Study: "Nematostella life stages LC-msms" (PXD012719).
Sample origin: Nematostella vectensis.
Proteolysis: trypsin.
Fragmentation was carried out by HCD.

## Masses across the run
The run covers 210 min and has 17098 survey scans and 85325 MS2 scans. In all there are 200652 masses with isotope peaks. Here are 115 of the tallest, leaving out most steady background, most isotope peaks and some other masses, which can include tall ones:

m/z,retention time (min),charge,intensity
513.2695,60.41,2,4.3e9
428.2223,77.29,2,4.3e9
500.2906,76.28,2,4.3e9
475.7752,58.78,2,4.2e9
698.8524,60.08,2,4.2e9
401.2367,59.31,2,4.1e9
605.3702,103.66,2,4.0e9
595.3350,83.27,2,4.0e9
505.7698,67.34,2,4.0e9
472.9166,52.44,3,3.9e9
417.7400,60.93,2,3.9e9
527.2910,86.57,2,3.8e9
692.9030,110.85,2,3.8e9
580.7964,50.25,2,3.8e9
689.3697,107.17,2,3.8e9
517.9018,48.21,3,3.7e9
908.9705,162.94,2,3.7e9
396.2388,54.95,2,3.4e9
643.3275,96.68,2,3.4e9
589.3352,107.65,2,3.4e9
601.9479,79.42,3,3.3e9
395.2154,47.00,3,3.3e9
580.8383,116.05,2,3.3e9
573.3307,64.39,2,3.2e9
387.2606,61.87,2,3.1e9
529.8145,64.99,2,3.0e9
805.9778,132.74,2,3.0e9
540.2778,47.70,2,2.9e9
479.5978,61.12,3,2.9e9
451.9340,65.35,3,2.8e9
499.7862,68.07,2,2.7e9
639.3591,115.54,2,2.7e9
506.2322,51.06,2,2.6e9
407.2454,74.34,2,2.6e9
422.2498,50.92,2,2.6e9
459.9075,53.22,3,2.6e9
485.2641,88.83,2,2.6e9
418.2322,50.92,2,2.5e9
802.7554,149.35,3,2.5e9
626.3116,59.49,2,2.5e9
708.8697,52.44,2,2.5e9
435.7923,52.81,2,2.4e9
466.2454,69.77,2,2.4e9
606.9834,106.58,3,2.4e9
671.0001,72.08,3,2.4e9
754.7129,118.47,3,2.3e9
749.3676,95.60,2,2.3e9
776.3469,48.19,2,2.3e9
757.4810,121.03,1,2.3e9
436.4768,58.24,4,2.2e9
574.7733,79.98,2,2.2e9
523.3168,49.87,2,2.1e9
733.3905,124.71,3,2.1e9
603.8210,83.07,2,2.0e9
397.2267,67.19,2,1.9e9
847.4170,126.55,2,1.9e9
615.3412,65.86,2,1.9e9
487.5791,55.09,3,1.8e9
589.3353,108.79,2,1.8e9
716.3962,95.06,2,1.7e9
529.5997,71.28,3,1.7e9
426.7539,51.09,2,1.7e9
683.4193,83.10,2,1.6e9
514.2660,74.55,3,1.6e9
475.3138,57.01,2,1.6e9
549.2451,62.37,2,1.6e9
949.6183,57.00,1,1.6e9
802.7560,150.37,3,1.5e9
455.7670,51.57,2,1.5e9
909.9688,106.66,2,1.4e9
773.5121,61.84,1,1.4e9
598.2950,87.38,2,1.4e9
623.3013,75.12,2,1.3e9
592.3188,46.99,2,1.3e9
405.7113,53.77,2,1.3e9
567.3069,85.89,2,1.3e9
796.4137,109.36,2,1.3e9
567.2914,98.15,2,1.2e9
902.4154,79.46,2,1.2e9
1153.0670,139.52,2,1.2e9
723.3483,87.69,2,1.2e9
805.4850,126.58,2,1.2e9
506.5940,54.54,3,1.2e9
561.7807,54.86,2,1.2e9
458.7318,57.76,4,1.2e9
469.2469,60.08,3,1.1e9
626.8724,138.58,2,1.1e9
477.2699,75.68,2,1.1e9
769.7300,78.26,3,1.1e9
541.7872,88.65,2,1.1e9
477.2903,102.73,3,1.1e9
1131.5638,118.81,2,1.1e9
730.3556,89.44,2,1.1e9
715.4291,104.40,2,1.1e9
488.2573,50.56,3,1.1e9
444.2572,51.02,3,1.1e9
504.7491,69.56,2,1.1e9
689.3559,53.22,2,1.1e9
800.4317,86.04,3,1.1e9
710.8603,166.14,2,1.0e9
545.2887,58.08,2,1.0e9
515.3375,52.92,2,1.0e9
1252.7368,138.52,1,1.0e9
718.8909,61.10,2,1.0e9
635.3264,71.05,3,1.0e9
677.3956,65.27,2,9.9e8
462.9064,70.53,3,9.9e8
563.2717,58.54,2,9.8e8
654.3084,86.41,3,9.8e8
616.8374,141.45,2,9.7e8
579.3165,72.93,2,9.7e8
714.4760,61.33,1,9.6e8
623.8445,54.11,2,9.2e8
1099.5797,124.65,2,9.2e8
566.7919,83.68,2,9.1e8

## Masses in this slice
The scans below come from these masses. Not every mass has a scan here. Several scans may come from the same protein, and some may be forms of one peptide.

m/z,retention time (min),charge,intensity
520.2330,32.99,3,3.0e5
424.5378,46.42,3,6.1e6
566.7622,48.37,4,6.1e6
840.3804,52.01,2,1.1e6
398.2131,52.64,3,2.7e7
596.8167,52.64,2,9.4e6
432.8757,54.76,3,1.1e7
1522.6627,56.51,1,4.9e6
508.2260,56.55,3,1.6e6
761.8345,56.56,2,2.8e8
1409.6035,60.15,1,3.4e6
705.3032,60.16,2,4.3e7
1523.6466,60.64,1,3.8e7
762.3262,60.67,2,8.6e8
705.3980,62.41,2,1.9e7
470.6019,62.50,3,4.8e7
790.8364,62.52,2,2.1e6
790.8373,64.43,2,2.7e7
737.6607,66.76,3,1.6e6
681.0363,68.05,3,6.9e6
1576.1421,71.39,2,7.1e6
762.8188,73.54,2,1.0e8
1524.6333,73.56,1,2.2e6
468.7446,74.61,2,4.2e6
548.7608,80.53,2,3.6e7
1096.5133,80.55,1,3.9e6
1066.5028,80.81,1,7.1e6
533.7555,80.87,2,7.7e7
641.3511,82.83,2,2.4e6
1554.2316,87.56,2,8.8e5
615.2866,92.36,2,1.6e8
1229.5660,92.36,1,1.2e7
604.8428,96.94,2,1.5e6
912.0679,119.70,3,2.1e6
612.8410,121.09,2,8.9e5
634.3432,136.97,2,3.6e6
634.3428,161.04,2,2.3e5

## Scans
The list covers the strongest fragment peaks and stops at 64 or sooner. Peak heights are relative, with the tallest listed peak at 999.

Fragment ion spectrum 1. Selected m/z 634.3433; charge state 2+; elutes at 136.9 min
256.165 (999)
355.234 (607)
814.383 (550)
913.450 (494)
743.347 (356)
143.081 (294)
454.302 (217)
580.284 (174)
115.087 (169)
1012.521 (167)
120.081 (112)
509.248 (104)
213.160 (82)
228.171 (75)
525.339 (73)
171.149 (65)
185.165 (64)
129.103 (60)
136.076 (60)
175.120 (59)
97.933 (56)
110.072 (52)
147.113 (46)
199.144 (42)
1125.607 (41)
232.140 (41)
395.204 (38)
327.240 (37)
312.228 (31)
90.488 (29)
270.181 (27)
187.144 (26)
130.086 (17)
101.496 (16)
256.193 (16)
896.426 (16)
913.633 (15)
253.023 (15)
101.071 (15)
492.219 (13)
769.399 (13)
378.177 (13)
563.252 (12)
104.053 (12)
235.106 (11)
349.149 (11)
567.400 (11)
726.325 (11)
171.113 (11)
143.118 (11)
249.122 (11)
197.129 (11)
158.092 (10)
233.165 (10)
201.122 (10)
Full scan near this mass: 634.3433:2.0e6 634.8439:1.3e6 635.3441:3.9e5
Matches:
1. (+43.01)-VIVVAYANYGR | probable, 90%
Peak annotations: 115.09 [a1], 136.08 [Imm-Y], 143.08 [b1], 143.12 [int. VA-CO], 158.09 [y1-NH3], 171.11 [int. VA], 171.15 [int. VV-CO], 175.12 [y1], 185.17 [int. IV-CO], 199.14 [int. VV], 213.16 [int. IV], 228.17 [a2], 232.14 [y2], 235.11 [int. AY], 256.17 [b2], 270.18 [int. VVA], 312.23 [int. IVV], 327.24 [a3], 349.15 [int. YAN], 355.23 [b3], 378.18 [y3-NH3], 395.20 [y3], 454.30 [b4], 492.22 [y4-NH3], 509.25 [y4], 525.34 [b5], 563.25 [y5-NH3], 580.28 [y5], 726.33 [y6-NH3], 743.35 [y6], 814.38 [y7], 896.43 [y8-NH3], 913.45 [y8], 1012.52 [y9], 1125.61 [y10]

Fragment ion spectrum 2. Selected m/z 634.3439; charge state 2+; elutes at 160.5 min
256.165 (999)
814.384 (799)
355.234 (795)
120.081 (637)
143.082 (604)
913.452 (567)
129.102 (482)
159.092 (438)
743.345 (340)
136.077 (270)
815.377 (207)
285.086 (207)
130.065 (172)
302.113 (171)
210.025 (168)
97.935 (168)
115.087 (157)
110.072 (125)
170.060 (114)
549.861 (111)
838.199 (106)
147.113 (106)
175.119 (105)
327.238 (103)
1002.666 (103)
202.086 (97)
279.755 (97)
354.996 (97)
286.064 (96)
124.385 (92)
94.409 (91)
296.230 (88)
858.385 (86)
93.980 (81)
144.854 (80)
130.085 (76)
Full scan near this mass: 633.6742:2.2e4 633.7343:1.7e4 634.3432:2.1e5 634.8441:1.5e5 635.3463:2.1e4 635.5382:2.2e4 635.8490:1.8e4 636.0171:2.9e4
Same precursor as scan 1, but 24 min later. The peaks in common include that scan's b1, b2, b3, y1, y6, y7 and y8.
Matches:
1. (+43.01)-VIVVAYANYGR | probable, 90%
Peak annotations: 115.09 [a1], 136.08 [Imm-Y], 143.08 [b1], 175.12 [y1], 256.17 [b2], 327.24 [a3], 355.23 [b3], 743.35 [y6], 814.38 [y7], 913.45 [y8]

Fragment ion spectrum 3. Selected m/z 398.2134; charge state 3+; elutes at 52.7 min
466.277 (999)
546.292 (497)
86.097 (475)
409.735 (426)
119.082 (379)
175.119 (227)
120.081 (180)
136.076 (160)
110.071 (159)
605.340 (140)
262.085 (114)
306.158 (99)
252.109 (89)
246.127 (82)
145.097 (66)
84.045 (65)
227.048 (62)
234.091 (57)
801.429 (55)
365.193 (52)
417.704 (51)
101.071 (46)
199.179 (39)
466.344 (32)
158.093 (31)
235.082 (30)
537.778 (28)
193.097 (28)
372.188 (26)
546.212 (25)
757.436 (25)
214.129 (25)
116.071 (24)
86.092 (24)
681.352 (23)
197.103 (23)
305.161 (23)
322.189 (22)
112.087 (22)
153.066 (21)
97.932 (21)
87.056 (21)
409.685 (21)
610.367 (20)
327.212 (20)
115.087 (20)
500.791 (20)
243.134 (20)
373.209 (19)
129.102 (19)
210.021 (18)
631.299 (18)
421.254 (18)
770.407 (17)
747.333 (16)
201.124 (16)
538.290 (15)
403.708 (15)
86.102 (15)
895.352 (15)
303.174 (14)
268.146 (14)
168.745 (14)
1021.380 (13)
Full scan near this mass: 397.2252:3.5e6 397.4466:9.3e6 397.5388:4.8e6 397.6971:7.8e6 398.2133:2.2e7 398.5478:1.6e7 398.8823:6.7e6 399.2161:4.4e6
Matches:
1. TC(+57.02)LGRPSVFR | secure, 99%
Peak annotations: 86.10 [Imm-L/I], 112.09 [Imm-R-NH3], 120.08 [Imm-F], 158.09 [y1-NH3], 175.12 [y1], 214.13 [int. GR], 234.09 [a2], 262.09 [b2], 303.17 [y5^2], 305.16 [y2-NH3], 322.19 [y2], 327.21 [int. LGR], 409.74 [y7^2], 421.25 [y3], 466.28 [y8^2], 537.78 [y9-NH3^2], 546.29 [y9^2], 605.34 [y5], 801.43 [y7-NH3]

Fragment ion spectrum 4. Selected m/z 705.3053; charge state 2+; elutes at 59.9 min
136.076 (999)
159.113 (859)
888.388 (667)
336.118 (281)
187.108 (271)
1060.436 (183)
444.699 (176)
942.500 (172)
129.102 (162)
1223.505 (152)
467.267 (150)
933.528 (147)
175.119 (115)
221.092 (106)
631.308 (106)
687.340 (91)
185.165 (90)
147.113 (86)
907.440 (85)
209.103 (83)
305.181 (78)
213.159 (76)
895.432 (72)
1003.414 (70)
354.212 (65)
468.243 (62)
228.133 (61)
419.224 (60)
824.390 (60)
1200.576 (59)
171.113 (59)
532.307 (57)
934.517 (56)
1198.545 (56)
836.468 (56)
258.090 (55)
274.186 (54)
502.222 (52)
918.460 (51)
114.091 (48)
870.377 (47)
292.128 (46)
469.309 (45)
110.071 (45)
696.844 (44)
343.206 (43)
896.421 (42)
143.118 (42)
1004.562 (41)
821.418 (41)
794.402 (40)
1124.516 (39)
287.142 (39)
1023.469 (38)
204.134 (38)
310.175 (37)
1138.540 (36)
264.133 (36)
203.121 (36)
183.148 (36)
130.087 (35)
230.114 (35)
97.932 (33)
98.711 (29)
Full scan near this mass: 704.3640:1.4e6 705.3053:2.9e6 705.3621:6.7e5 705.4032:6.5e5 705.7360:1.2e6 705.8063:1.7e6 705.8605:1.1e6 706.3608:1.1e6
Matches:
1. SVYGDPC(+57.02)YGTYK | secure, 99%
Peak annotations: 129.10 [y1-H2O], 130.09 [y1-NH3], 136.08 [Imm-Y], 147.11 [y1], 159.11 [a2], 187.11 [b2], 221.09 [int. YG], 258.09 [int. PC(+57.02)], 310.18 [y2], 336.12 [int. YGD], 444.70 [y7^2], 468.24 [y4], 631.31 [y5], 870.38 [y7-H2O], 888.39 [y7], 1003.41 [y8], 1060.44 [y9], 1223.51 [y10]

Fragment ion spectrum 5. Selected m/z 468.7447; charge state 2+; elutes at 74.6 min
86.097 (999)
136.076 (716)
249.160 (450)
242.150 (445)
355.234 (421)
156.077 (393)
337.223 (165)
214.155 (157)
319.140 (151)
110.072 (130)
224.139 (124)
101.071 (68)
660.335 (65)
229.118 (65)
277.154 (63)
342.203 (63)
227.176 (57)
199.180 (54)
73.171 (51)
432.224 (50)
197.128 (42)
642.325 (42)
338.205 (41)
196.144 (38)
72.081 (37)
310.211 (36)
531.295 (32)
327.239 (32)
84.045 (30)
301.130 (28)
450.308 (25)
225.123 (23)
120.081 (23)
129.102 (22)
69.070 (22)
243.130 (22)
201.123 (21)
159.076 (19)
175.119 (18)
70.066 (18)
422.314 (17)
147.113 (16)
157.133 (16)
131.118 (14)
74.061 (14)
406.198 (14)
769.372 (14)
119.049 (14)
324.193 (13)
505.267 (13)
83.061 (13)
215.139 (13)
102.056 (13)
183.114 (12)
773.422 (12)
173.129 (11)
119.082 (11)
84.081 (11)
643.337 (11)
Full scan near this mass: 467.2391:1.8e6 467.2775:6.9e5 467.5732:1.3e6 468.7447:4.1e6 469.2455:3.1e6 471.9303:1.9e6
Matches:
1. YIEVLYH | secure, 99%
Peak annotations: 72.08 [Imm-V], 84.05 [Imm-E-H2O], 86.10 [Imm-L/I], 102.06 [Imm-E], 110.07 [Imm-H], 136.08 [Imm-Y], 156.08 [y1], 201.12 [int. EV-CO], 229.12 [int. EV], 249.16 [a2], 277.15 [b2], 301.13 [y2-H2O], 319.14 [y2], 324.19 [int. IEV-H2O], 342.20 [int. IEV], 406.20 [b3], 432.22 [y3], 505.27 [b4], 531.30 [y4], 642.33 [y5-H2O], 660.34 [y5], 773.42 [y6]

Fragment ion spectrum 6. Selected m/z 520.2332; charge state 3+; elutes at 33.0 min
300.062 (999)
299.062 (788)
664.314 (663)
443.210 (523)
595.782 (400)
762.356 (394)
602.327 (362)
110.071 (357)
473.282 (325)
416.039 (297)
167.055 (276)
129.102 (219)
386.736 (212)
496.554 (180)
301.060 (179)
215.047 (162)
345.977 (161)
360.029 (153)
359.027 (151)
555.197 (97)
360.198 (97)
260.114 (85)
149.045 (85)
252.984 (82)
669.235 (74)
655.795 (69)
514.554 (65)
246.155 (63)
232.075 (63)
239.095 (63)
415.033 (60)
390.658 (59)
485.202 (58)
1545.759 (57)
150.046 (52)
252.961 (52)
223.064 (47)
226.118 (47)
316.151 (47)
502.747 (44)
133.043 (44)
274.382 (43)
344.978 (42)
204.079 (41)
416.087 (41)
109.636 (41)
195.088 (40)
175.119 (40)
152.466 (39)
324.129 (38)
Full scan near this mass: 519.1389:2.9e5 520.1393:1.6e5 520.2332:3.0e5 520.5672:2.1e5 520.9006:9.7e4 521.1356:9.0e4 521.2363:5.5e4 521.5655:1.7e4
Matches: no confident match

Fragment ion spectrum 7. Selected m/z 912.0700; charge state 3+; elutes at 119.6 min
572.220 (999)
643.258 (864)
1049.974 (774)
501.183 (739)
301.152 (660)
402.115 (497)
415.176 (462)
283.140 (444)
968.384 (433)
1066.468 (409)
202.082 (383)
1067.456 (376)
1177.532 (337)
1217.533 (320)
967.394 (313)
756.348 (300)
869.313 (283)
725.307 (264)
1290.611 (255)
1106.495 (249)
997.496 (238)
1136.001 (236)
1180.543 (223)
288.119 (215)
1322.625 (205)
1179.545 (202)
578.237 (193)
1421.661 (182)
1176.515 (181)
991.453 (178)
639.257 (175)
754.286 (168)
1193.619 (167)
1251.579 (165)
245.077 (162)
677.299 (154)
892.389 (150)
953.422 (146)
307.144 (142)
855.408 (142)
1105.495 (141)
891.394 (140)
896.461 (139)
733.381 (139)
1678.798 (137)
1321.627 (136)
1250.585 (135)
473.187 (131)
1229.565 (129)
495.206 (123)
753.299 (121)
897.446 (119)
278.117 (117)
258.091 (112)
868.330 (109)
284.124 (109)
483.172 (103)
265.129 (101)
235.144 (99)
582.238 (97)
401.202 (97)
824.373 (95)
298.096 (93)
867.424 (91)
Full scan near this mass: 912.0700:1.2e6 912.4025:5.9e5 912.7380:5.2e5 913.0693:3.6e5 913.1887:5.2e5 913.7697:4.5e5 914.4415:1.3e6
Matches:
1. NSVYGDPC(+57.02)YGTYKYIEVFYHC(+57.02)V | secure, 99%
Peak annotations: 202.08 [b2], 278.12 [y2], 283.14 [b3-H2O], 284.12 [b3-NH3], 301.15 [b3], 415.18 [y3], 578.24 [y4], 725.31 [y5], 824.37 [y6], 891.39 [b15^2], 953.42 [y7], 1049.97 [y16^2], 1136.00 [y18^2], 1217.53 [y19^2], 1229.57 [y9], 1678.80 [y13]

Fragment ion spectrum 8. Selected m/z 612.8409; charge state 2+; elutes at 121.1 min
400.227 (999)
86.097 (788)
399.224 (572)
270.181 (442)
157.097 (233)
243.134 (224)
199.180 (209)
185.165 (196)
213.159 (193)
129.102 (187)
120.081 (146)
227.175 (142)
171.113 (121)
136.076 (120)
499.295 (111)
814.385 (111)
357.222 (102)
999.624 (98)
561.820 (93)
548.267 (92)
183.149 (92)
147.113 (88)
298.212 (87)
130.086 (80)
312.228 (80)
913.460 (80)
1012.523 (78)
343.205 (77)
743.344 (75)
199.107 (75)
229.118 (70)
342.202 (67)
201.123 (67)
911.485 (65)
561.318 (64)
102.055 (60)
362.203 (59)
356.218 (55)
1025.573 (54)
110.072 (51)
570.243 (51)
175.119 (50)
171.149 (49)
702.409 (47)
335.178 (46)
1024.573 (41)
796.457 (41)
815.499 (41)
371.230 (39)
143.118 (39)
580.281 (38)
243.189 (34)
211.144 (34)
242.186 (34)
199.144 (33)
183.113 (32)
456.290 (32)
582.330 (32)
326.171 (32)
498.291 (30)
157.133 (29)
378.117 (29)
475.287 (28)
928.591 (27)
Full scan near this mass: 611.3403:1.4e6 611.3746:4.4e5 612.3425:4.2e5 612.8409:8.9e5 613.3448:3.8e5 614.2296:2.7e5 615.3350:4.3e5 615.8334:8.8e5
Relative to scan 1, the neutral mass is about 43.00 Da lighter. The peaks in common include that scan's y1, y5, y6, y7, y8 and y9. Moved by the same mass: scan 1's b2 to 213.16, b3 to 312.23.
Matches:
1. VIVVAYANYGR | secure, 99%
Peak annotations: 86.10 [Imm-L/I], 136.08 [Imm-Y], 175.12 [y1], 185.17 [a2], 213.16 [b2], 270.18 [int. VVA], 312.23 [b3], 580.28 [y5], 743.34 [y6], 814.39 [y7], 913.46 [y8], 1012.52 [y9]

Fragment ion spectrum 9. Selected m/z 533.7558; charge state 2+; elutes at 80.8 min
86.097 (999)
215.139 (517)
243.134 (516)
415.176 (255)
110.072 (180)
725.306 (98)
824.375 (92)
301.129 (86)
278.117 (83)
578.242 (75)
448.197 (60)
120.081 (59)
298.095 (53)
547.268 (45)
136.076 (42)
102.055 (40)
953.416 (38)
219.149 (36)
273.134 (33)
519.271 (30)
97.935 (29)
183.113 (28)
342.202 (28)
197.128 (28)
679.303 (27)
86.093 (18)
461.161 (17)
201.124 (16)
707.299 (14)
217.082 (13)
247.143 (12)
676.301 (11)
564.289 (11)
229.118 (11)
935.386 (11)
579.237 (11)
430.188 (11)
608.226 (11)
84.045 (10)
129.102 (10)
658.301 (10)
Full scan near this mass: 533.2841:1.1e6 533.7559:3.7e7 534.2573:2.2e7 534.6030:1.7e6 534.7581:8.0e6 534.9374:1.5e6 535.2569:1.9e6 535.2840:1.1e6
Relative to scan 7, the neutral mass is about 1667.69 Da lighter. The peaks in common include that scan's y2, y3, y4, y5, y6 and y7.
Matches:
1. IEVFYHC(+57.02)V | secure, 99%
Peak annotations: 84.05 [Imm-E-H2O], 86.10 [Imm-L/I], 102.06 [Imm-E], 110.07 [Imm-H], 120.08 [Imm-F], 136.08 [Imm-Y], 201.12 [int. EV-CO], 215.14 [a2], 219.15 [int. VF-CO], 229.12 [int. EV], 243.13 [b2], 247.14 [int. VF], 273.13 [int. YH-CO], 278.12 [y2], 298.10 [int. HC(+57.02)], 301.13 [int. YH], 342.20 [b3], 415.18 [y3], 448.20 [int. FYH], 461.16 [int. YHC(+57.02)], 547.27 [int. VFYH], 578.24 [y4], 608.23 [int. FYHC(+57.02)], 725.31 [y5], 824.38 [y6], 953.42 [y7]

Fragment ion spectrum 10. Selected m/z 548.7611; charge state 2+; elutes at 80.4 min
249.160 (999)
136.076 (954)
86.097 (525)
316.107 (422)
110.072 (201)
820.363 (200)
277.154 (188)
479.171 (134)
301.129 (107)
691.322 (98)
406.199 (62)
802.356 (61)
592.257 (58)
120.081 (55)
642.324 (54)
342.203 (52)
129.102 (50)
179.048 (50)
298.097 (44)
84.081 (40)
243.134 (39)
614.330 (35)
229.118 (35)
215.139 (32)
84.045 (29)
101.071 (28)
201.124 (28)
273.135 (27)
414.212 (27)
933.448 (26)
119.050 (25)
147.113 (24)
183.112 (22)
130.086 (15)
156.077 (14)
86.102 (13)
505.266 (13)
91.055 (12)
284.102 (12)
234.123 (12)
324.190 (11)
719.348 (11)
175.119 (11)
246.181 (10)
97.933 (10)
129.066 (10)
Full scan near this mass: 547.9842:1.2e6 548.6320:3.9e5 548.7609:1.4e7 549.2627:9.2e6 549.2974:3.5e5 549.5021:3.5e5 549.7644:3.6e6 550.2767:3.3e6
Relative to scan 5, this peptide measures about 160.03 Da heavier. The peaks in common include that scan's b2, b3 and b4. Shifted by that mass: scan 5's y1 to 316.11 (y2 here), y2 to 479.17 (y3 here), y3 to 592.26 (y4 here), y4 to 691.32 (y5 here), y5 to 820.36 (y6 here).
Matches:
1. YIEVLYHC(+57.02) | secure, 99%
Peak annotations: 84.05 [Imm-E-H2O], 86.10 [Imm-L/I], 110.07 [Imm-H], 136.08 [Imm-Y], 179.05 [y1], 201.12 [int. EV-CO], 215.14 [int. IE-CO], 229.12 [int. EV], 243.13 [int. IE], 249.16 [a2], 273.14 [int. YH-CO], 277.15 [b2], 298.10 [y2-H2O], 301.13 [int. YH], 316.11 [y2], 324.19 [int. IEV-H2O], 342.20 [int. IEV], 406.20 [b3], 414.21 [int. LYH], 479.17 [y3], 505.27 [b4], 592.26 [y4], 691.32 [y5], 802.36 [y6-H2O], 820.36 [y6], 933.45 [y7]

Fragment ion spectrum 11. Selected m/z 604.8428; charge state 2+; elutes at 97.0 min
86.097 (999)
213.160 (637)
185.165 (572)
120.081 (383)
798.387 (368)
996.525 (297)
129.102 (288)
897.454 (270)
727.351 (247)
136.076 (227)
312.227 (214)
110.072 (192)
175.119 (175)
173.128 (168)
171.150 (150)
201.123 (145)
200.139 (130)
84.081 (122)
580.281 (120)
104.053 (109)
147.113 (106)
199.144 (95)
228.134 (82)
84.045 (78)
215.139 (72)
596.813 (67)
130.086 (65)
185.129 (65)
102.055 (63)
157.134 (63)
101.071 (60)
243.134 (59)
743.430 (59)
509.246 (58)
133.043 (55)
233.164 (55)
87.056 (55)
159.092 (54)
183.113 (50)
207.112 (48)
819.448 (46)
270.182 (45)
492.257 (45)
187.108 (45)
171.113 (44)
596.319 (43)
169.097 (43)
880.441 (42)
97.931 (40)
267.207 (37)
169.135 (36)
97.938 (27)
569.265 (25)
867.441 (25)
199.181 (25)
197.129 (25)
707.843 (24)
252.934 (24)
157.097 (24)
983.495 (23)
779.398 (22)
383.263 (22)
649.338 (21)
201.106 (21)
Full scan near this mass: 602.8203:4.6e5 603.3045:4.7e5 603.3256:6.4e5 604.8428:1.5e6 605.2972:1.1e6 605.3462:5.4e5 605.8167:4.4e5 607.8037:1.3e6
Matches:
1. VIVVAFANYGR | secure, 99%
Peak annotations: 86.10 [Imm-L/I], 87.06 [Imm-N], 120.08 [Imm-F], 136.08 [Imm-Y], 171.11 [int. VA], 171.15 [int. VV-CO], 175.12 [y1], 185.17 [a2], 199.14 [int. VV], 213.16 [b2], 270.18 [int. VVA], 312.23 [b3], 383.26 [int. IVVA], 509.25 [y4], 580.28 [y5], 727.35 [y6], 798.39 [y7], 897.45 [y8], 996.53 [y9]

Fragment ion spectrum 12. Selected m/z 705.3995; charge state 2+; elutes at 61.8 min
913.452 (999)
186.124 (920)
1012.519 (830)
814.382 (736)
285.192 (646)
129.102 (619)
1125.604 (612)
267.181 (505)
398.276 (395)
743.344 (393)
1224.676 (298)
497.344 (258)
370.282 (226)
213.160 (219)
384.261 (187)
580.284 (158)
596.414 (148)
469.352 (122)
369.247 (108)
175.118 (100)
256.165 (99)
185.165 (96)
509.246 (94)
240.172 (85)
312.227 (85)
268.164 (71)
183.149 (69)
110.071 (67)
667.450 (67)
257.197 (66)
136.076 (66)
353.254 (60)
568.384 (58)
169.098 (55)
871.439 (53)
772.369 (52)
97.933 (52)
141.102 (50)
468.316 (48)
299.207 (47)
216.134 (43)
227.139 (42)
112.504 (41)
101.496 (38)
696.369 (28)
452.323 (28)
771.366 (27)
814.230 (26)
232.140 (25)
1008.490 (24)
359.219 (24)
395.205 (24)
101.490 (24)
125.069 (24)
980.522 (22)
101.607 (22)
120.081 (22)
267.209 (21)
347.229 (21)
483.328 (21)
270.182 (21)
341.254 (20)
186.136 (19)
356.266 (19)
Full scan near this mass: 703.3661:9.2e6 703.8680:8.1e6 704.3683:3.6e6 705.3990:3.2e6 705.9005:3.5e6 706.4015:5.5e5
Compared with scan 8, the neutral mass is about 185.12 Da heavier. Recurring here: scan 8's y1, y5, y6, y7, y8 and y9. Shifted by that mass: that scan's b2 to 398.28 (b4 here), b3 to 497.34 (b5 here).
Matches:
1. GKVIVVAYANYGR | secure, 99%
Peak annotations: 136.08 [Imm-Y], 169.10 [b2-NH3], 175.12 [y1], 185.17 [int. VI-CO], 186.12 [b2], 213.16 [int. VI], 232.14 [y2], 257.20 [a3], 267.18 [b3-H2O], 268.16 [b3-NH3], 270.18 [int. VVA], 285.19 [b3], 312.23 [int. VIV], 341.25 [int. KVI], 370.28 [a4], 395.21 [y3], 398.28 [b4], 469.35 [a5], 497.34 [b5], 509.25 [y4], 580.28 [y5], 596.41 [b6], 667.45 [b7], 743.34 [y6], 814.38 [y7], 913.45 [y8], 1012.52 [y9], 1125.60 [y10], 1224.68 [y11]

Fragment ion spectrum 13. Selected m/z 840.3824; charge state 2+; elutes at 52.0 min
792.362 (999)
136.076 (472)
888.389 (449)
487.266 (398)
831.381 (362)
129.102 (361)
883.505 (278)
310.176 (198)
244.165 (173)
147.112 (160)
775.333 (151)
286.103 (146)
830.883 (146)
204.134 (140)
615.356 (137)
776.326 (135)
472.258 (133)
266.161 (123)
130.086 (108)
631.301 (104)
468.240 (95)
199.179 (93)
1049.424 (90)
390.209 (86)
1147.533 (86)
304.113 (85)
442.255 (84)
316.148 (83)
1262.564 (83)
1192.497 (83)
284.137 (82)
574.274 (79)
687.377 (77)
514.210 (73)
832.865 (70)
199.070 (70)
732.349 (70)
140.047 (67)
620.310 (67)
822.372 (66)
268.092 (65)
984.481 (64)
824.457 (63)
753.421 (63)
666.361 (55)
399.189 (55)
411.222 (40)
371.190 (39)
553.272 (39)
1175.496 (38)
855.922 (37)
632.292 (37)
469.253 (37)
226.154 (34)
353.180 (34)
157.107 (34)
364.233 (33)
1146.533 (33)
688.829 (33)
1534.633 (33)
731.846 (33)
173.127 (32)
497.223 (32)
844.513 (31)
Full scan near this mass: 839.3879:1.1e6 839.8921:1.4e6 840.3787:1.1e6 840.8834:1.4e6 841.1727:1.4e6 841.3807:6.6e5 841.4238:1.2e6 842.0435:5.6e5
Relative to scan 4, this peptide measures about 270.15 Da heavier. Recurring here: scan 4's y1, y2, y4, y5 and y7.
Matches:
1. RNSVYGDPC(+57.02)YGTYK | secure, 99%
Peak annotations: 129.10 [y1-H2O], 130.09 [y1-NH3], 136.08 [Imm-Y], 147.11 [y1], 310.18 [y2], 411.22 [y3], 468.24 [y4], 620.31 [b5], 631.30 [y5], 775.33 [b7-NH3], 792.36 [b7], 831.38 [precursor-H2O^2], 888.39 [y7]

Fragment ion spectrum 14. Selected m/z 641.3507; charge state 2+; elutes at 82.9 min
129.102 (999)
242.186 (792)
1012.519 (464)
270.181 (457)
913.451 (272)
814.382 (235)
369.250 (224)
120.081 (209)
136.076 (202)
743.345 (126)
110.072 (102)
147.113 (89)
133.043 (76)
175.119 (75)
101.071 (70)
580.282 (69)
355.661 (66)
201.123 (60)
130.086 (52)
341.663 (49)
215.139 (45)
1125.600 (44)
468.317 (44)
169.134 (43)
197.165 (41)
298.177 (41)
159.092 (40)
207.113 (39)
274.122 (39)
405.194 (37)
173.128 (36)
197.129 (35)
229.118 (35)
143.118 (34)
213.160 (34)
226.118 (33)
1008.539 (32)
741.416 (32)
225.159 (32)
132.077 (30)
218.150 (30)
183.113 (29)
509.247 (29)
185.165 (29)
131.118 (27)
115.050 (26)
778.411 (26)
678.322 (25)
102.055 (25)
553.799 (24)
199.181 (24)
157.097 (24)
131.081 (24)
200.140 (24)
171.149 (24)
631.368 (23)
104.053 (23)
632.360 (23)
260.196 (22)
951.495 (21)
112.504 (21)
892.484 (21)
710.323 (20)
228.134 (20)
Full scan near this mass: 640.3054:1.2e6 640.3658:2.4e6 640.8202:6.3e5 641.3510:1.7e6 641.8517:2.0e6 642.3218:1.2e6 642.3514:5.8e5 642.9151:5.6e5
Compared with scan 8, the neutral mass is about 57.02 Da heavier. Recurring here: scan 8's y1, y5, y6, y7, y8 and y9. Shifted by that mass: scan 8's b2 to 270.18, b3 to 369.25.
Matches:
1. (+57.02)-VIVVAYANYGR | probable, 85%
Peak annotations: 129.10 [a1], 136.08 [Imm-Y], 157.10 [b1], 175.12 [y1], 185.17 [int. IV-CO], 213.16 [int. IV], 242.19 [a2], 270.18 [b2], 369.25 [b3], 468.32 [b4], 509.25 [y4], 580.28 [y5], 743.35 [y6], 814.38 [y7], 913.45 [y8], 1012.52 [y9], 1125.60 [y10]

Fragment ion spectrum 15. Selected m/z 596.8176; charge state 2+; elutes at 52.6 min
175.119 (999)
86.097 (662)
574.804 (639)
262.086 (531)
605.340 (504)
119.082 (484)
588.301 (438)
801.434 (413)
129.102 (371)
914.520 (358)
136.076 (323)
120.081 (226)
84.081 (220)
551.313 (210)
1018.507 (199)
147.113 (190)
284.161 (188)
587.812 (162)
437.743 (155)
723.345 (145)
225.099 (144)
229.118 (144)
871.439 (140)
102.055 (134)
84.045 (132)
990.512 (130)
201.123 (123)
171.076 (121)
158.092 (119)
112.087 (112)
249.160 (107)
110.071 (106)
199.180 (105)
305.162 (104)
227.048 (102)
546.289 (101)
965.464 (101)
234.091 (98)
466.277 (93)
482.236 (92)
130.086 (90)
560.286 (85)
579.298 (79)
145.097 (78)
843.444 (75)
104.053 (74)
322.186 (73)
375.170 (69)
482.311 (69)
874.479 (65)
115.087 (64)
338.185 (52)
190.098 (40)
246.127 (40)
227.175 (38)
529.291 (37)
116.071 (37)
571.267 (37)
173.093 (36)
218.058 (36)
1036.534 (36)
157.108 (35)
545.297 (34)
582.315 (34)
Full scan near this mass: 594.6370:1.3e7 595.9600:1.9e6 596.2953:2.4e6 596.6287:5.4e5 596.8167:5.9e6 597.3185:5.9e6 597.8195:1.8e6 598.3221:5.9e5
The same neutral mass as scan 3, at another charge and at about the same time. The peaks in common include that scan's b2, y1, y2, y5, y8^2 and y9^2.
Matches:
1. TC(+57.02)LGRPSVFR | secure, 99%
Peak annotations: 86.10 [Imm-L/I], 112.09 [Imm-R-NH3], 120.08 [Imm-F], 157.11 [y1-H2O], 158.09 [y1-NH3], 175.12 [y1], 234.09 [a2], 262.09 [b2], 284.16 [int. PSV], 305.16 [y2-NH3], 322.19 [y2], 375.17 [b3], 466.28 [y8^2], 546.29 [y9^2], 571.27 [b5-NH3], 587.81 [precursor-H2O^2], 588.30 [b5], 605.34 [y5], 801.43 [y7-NH3], 871.44 [b8], 914.52 [y8-NH3], 990.51 [a9], 1018.51 [b9]

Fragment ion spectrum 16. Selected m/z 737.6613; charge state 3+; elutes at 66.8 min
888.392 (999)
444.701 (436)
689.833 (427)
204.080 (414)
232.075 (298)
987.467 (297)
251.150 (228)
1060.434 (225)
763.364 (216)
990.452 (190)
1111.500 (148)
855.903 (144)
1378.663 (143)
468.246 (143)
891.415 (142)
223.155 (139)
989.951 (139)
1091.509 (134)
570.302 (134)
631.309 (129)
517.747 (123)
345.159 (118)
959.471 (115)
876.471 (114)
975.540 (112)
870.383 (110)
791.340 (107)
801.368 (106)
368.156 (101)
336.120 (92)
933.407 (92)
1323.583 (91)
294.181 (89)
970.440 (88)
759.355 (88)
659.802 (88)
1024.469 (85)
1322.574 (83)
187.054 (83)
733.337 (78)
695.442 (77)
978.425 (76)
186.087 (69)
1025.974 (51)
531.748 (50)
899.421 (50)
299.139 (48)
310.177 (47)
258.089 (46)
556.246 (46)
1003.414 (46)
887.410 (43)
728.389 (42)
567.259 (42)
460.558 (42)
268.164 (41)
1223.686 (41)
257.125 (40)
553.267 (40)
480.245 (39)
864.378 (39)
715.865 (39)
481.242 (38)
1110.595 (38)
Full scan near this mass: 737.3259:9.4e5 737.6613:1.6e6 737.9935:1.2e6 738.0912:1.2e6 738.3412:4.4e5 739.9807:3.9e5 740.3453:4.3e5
Matches:
1. C(+57.02)ALNARN(+0.98)SVYGDPC(+57.02)YGTYK picked at isotope +1 | uncertain, 60%
2. C(+57.02)ALN(+0.98)ARNSVYGDPC(+57.02)YGTYK picked at isotope +1 | outside chance, 30%
Peak annotations for the leading candidate: 186.09 [int. NA], 204.08 [a2], 232.08 [b2], 258.09 [int. PC(+57.02)], 310.18 [y2], 336.12 [int. YGD], 345.16 [b3], 444.70 [b8^2], 468.25 [y4], 567.26 [b10-NH3^2], 631.31 [y5], 791.34 [y6], 801.37 [b7], 870.38 [b8-H2O], 888.39 [b8], 933.41 [y16^2], 959.47 [a9], 970.44 [b9-NH3], 987.47 [b9], 989.95 [y17^2], 990.45 [y17^2 iso1], 1003.41 [y8], 1060.43 [y9], 1322.57 [b12], 1323.58 [b12 iso1]

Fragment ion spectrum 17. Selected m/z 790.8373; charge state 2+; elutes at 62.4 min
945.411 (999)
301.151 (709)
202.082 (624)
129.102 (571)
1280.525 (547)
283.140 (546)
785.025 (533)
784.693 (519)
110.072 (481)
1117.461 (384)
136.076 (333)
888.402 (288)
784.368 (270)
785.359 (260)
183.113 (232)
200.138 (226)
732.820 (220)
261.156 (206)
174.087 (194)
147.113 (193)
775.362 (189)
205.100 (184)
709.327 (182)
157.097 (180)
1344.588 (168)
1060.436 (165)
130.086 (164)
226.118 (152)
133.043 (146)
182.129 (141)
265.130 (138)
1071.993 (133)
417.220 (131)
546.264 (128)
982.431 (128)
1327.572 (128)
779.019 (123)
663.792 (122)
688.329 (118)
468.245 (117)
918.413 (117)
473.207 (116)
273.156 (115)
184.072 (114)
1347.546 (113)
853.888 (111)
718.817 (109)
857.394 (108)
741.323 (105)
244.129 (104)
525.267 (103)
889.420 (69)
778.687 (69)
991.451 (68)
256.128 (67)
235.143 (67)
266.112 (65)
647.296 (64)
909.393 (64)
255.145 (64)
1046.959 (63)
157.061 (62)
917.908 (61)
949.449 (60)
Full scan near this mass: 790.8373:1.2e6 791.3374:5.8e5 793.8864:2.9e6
Matches: unassigned

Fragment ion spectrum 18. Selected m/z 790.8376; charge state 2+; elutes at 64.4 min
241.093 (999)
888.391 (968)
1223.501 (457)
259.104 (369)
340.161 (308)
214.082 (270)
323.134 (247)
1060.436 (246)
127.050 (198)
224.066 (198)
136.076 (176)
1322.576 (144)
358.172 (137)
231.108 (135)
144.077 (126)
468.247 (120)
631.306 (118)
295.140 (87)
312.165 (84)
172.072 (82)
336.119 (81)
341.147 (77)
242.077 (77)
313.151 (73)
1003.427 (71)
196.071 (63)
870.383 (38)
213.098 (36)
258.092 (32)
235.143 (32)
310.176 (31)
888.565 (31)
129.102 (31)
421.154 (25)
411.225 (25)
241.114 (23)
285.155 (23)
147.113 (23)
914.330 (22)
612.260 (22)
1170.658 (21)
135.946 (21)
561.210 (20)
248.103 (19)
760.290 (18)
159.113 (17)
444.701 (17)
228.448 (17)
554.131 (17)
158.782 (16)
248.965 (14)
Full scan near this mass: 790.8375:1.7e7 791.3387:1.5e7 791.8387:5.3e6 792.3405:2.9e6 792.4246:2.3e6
Against scan 13, the neutral mass is about 99.09 Da lighter. The peaks in common include that scan's y1, y2, y3, y4, y5 and y7.
Matches:
1. (+57.02)-NSVYGDPC(+57.02)YGTYK | probable, 85%
Peak annotations: 129.10 [y1-H2O], 136.08 [Imm-Y], 144.08 [a1], 147.11 [y1], 172.07 [b1], 231.11 [a2], 241.09 [b2-H2O], 242.08 [b2-NH3], 258.09 [int. PC(+57.02)], 259.10 [b2], 310.18 [y2], 336.12 [int. YGD], 340.16 [b3-H2O], 341.15 [b3-NH3], 358.17 [b3], 411.23 [y3], 421.15 [int. PC(+57.02)Y], 444.70 [y7^2], 468.25 [y4], 612.26 [y10^2], 631.31 [y5], 870.38 [y7-H2O], 888.39 [y7], 1003.43 [y8], 1060.44 [y9], 1223.50 [y10], 1322.58 [y11]

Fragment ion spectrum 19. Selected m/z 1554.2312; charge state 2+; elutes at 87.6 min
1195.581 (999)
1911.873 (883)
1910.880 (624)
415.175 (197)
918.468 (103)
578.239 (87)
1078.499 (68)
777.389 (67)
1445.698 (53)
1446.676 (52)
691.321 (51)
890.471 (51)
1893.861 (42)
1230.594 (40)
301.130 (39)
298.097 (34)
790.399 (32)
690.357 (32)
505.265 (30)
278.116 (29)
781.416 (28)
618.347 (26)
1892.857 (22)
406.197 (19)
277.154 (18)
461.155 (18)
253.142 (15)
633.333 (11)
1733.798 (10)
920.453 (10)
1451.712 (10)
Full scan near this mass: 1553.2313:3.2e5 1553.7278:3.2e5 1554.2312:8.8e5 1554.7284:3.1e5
Relative to scan 10, the neutral mass is about 2010.94 Da heavier. The peaks in common include scan 10's b2, b3 and b4.
Matches:
1. YIEVLYHC(+57.02)DTQVGC(+57.02)LYVFRLC(+57.02)ENR | probable, 90%
Peak annotations: 277.15 [b2], 406.20 [b3], 505.27 [b4], 578.24 [y4], 618.35 [b5], 691.32 [y5], 781.42 [b6], 890.47 [a7], 918.47 [b7], 1078.50 [b8]

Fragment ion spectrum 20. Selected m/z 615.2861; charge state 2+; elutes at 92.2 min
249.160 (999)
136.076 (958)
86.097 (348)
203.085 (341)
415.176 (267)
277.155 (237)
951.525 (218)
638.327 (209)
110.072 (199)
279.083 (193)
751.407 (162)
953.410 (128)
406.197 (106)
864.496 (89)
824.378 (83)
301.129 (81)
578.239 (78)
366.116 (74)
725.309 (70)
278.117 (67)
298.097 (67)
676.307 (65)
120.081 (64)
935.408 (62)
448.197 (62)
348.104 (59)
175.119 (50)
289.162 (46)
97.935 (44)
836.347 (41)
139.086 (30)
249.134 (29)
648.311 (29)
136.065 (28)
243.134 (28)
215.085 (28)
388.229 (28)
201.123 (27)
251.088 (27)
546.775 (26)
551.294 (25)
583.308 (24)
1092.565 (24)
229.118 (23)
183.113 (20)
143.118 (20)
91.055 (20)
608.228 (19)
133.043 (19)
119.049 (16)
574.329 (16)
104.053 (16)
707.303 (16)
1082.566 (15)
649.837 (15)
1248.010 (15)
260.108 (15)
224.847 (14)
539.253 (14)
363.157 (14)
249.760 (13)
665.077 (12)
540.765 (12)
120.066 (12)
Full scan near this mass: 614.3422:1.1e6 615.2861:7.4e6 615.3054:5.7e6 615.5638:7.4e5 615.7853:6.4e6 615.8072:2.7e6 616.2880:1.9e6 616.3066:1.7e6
Against scan 9, the neutral mass is about 163.06 Da heavier. The peaks in common include scan 9's y2, y3, y4, y5, y6 and y7. Shifted by that mass: that scan's b2 to 406.20 (b3 here).
Matches:
1. YIEVFYHC(+57.02)V | secure, 99%
Peak annotations: 86.10 [Imm-L/I], 110.07 [Imm-H], 120.08 [Imm-F], 133.04 [Imm-C(cam)], 136.08 [Imm-Y], 201.12 [int. EV-CO], 229.12 [int. EV], 243.13 [int. IE], 249.16 [a2], 260.11 [y2-H2O], 277.16 [b2], 278.12 [y2], 298.10 [int. HC(+57.02)], 301.13 [int. YH], 363.16 [y5^2], 406.20 [b3], 415.18 [y3], 448.20 [int. FYH], 539.25 [int. EVFY], 578.24 [y4], 608.23 [int. FYHC(+57.02)], 725.31 [y5], 824.38 [y6], 935.41 [y7-H2O], 953.41 [y7]

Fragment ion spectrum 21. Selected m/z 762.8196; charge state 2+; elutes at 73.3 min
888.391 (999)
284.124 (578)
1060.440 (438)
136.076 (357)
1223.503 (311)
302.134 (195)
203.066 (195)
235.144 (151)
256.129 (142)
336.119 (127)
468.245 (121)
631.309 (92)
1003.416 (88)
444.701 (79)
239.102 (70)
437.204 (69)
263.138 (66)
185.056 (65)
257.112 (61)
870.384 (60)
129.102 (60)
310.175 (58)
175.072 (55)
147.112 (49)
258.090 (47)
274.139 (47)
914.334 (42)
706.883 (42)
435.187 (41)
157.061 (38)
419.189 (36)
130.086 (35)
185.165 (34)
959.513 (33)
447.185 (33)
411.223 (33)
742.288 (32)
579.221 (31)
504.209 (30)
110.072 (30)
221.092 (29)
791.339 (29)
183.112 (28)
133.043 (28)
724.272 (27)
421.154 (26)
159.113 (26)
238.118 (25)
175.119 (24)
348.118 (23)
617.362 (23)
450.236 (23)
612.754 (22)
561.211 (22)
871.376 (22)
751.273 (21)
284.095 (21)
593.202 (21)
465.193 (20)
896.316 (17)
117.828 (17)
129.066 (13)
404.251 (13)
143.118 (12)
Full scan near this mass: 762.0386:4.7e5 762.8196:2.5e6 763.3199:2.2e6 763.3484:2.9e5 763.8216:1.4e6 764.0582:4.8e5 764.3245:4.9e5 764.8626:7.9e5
Compared with scan 18, the neutral mass is about 56.04 Da lighter. Recurring here: scan 18's y3, y4, y5, y7, y7^2, y8, y9 and y10. Moved by the same mass: scan 18's b2 to 203.07, b3 to 302.13.
Matches:
1. N(+0.98)SVYGDPC(+57.02)YGTYK | secure, 99%
Peak annotations: 129.10 [y1-H2O], 130.09 [y1-NH3], 133.04 [Imm-C(cam)], 136.08 [Imm-Y], 147.11 [y1], 175.07 [a2], 185.06 [b2-H2O], 203.07 [b2], 221.09 [int. YG], 235.14 [int. VY-CO], 258.09 [int. PC(+57.02)], 263.14 [int. VY], 274.14 [a3], 284.12 [b3-H2O], 302.13 [b3], 310.18 [y2], 336.12 [int. YGD], 411.22 [y3], 421.15 [int. PC(+57.02)Y], 435.19 [int. VYGD], 437.20 [a4], 444.70 [y7^2], 447.19 [b4-H2O], 450.24 [y4-H2O], 465.19 [b4], 468.25 [y4], 504.21 [b5-H2O], 579.22 [int. PC(+57.02)YGT], 631.31 [y5], 742.29 [int. PC(+57.02)YGTY], 791.34 [y6], 870.38 [y7-H2O], 888.39 [y7], 1003.42 [y8], 1060.44 [y9], 1223.50 [y10]

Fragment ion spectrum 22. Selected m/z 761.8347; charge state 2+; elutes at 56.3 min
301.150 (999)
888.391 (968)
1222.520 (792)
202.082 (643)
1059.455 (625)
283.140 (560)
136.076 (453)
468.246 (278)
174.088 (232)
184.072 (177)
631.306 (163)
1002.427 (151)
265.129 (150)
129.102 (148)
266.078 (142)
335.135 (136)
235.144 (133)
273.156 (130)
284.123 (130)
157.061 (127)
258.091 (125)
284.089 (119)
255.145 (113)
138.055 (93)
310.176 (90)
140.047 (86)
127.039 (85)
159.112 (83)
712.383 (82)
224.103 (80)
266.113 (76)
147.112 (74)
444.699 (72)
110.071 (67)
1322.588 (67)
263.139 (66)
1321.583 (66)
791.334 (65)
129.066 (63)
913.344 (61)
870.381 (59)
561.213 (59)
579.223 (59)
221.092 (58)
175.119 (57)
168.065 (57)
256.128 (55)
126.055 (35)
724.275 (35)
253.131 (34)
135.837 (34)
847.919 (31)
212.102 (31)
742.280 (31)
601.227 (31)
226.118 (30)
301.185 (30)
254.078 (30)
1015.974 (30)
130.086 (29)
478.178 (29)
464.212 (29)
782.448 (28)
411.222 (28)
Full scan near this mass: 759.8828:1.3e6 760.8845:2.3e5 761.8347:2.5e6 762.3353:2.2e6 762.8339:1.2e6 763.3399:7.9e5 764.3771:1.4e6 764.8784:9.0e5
Matches:
1. NSVYGNPC(+57.02)YGTYK | secure, 99%
Peak annotations: 129.10 [y1-H2O], 130.09 [y1-NH3], 136.08 [Imm-Y], 147.11 [y1], 174.09 [a2], 184.07 [b2-H2O], 202.08 [b2], 212.10 [int. NP], 221.09 [int. YG], 235.14 [int. VY-CO], 258.09 [int. PC(+57.02)], 263.14 [int. VY], 273.16 [a3], 283.14 [b3-H2O], 284.12 [b3-NH3], 301.15 [b3], 310.18 [y2], 335.14 [int. YGN], 411.22 [y3], 444.70 [y7^2], 464.21 [b4], 468.25 [y4], 478.18 [int. PC(+57.02)YG], 579.22 [int. PC(+57.02)YGT], 631.31 [y5], 742.28 [int. PC(+57.02)YGTY], 791.33 [y6], 870.38 [y7-H2O], 888.39 [y7], 1002.43 [y8], 1059.46 [y9], 1222.52 [y10], 1321.58 [y11], 1322.59 [y11 iso1]

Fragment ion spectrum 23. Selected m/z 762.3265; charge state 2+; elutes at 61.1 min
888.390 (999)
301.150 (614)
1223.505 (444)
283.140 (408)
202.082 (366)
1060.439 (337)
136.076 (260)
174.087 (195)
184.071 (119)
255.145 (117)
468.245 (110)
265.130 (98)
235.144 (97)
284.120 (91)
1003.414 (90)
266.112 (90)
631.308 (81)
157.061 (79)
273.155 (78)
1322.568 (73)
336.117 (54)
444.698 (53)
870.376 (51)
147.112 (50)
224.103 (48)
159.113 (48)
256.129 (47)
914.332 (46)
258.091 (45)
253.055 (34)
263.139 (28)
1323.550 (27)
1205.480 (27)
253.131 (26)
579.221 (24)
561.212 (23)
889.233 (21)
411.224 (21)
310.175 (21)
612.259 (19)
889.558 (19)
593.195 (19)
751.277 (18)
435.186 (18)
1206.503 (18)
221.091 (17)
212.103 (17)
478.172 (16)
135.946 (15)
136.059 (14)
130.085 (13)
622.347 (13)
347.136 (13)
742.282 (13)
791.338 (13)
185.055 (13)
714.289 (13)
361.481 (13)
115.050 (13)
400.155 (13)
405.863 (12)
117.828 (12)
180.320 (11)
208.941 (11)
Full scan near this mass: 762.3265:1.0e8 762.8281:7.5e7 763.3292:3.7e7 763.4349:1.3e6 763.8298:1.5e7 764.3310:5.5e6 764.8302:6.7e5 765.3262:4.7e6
Against scan 18, this peptide measures about 57.02 Da lighter. Recurring here: that scan's y5, y7, y7^2, y8, y9, y10, y10^2 and y11. Shifted by that mass: that scan's b2 to 202.08, b3 to 301.15.
Matches:
1. NSVYGDPC(+57.02)YGTYK | secure, 99%
Peak annotations: 130.09 [y1-NH3], 136.08 [Imm-Y], 147.11 [y1], 174.09 [a2], 184.07 [b2-H2O], 185.06 [b2-NH3], 202.08 [b2], 221.09 [int. YG], 235.14 [int. VY-CO], 258.09 [int. PC(+57.02)], 263.14 [int. VY], 273.16 [a3], 283.14 [b3-H2O], 284.12 [b3-NH3], 301.15 [b3], 310.18 [y2], 336.12 [int. YGD], 411.22 [y3], 435.19 [int. VYGD], 444.70 [y7^2], 468.25 [y4], 478.17 [int. PC(+57.02)YG], 579.22 [int. PC(+57.02)YGT], 612.26 [y10^2], 631.31 [y5], 742.28 [int. PC(+57.02)YGTY], 791.34 [y6], 870.38 [y7-H2O], 888.39 [y7], 1003.41 [y8], 1060.44 [y9], 1205.48 [y10-H2O], 1223.51 [y10], 1322.57 [y11]

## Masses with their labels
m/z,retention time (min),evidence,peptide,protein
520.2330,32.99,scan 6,unassigned,-
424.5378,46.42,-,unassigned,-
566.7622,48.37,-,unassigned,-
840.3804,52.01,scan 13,RNSVYGDPC(+57.02)YGTYK,SUEL-type lectin domain-containing protein (A7S6H7)
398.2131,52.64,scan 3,TC(+57.02)LGRPSVFR,SUEL-type lectin domain-containing protein (A7S6H7)
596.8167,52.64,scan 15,TC(+57.02)LGRPSVFR,SUEL-type lectin domain-containing protein (A7S6H7)
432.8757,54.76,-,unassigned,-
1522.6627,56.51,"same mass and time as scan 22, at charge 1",NSVYGNPC(+57.02)YGTYK,a variant or close relative of SUEL-type lectin domain-containing protein (A7S6H7)
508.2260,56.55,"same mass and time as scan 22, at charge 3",NSVYGNPC(+57.02)YGTYK,a variant or close relative of SUEL-type lectin domain-containing protein (A7S6H7)
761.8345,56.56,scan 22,NSVYGNPC(+57.02)YGTYK,a variant or close relative of SUEL-type lectin domain-containing protein (A7S6H7)
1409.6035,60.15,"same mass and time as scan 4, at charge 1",SVYGDPC(+57.02)YGTYK,SUEL-type lectin domain-containing protein (A7S6H7)
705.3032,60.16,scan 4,SVYGDPC(+57.02)YGTYK,SUEL-type lectin domain-containing protein (A7S6H7)
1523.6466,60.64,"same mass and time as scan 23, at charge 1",NSVYGDPC(+57.02)YGTYK,SUEL-type lectin domain-containing protein (A7S6H7)
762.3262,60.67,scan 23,NSVYGDPC(+57.02)YGTYK,SUEL-type lectin domain-containing protein (A7S6H7)
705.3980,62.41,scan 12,GKVIVVAYANYGR,SUEL-type lectin domain-containing protein (A7S6H7)
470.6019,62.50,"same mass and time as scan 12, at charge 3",GKVIVVAYANYGR,SUEL-type lectin domain-containing protein (A7S6H7)
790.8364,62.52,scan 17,unassigned,-
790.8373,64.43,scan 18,(+57.02)-NSVYGDPC(+57.02)YGTYK,SUEL-type lectin domain-containing protein (A7S6H7)
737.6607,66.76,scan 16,C(+57.02)ALNARN(+0.98)SVYGDPC(+57.02)YGTYK picked at isotope +1 (uncertain),SUEL-type lectin domain-containing protein (A7S6H7)
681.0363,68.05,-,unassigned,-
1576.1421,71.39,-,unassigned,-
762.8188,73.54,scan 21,N(+0.98)SVYGDPC(+57.02)YGTYK,SUEL-type lectin domain-containing protein (A7S6H7)
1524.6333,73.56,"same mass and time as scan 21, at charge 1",N(+0.98)SVYGDPC(+57.02)YGTYK,SUEL-type lectin domain-containing protein (A7S6H7)
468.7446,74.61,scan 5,YIEVLYH,SUEL-type lectin domain-containing protein (A7S6H7)
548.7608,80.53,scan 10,YIEVLYHC(+57.02),SUEL-type lectin domain-containing protein (A7S6H7)
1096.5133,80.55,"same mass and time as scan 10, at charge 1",YIEVLYHC(+57.02),SUEL-type lectin domain-containing protein (A7S6H7)
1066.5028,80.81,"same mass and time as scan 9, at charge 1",IEVFYHC(+57.02)V,a variant or close relative of SUEL-type lectin domain-containing protein (A7S6H7)
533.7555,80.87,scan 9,IEVFYHC(+57.02)V,a variant or close relative of SUEL-type lectin domain-containing protein (A7S6H7)
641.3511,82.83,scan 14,(+57.02)-VIVVAYANYGR,SUEL-type lectin domain-containing protein (A7S6H7)
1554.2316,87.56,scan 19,YIEVLYHC(+57.02)DTQVGC(+57.02)LYVFRLC(+57.02)ENR,SUEL-type lectin domain-containing protein (A7S6H7)
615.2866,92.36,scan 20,YIEVFYHC(+57.02)V,a variant or close relative of SUEL-type lectin domain-containing protein (A7S6H7)
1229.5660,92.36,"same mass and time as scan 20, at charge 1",YIEVFYHC(+57.02)V,a variant or close relative of SUEL-type lectin domain-containing protein (A7S6H7)
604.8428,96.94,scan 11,VIVVAFANYGR,a variant or close relative of SUEL-type lectin domain-containing protein (A7S6H7)
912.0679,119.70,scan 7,NSVYGDPC(+57.02)YGTYKYIEVFYHC(+57.02)V,a variant or close relative of SUEL-type lectin domain-containing protein (A7S6H7)
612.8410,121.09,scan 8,VIVVAYANYGR,SUEL-type lectin domain-containing protein (A7S6H7)
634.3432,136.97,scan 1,(+43.01)-VIVVAYANYGR,SUEL-type lectin domain-containing protein (A7S6H7)
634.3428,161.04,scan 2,(+43.01)-VIVVAYANYGR,SUEL-type lectin domain-containing protein (A7S6H7)

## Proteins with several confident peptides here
- Scans 1, 2, 3, 4, 5, 7, 8, 9, 10, 11, 12, 13, 14, 15, 16, 18, 19, 20, 21, 22 and 23: 15 peptides of SUEL-type lectin domain-containing protein (NEMVEDRAFT_v1g106614, A7S6H7) or of its close relatives.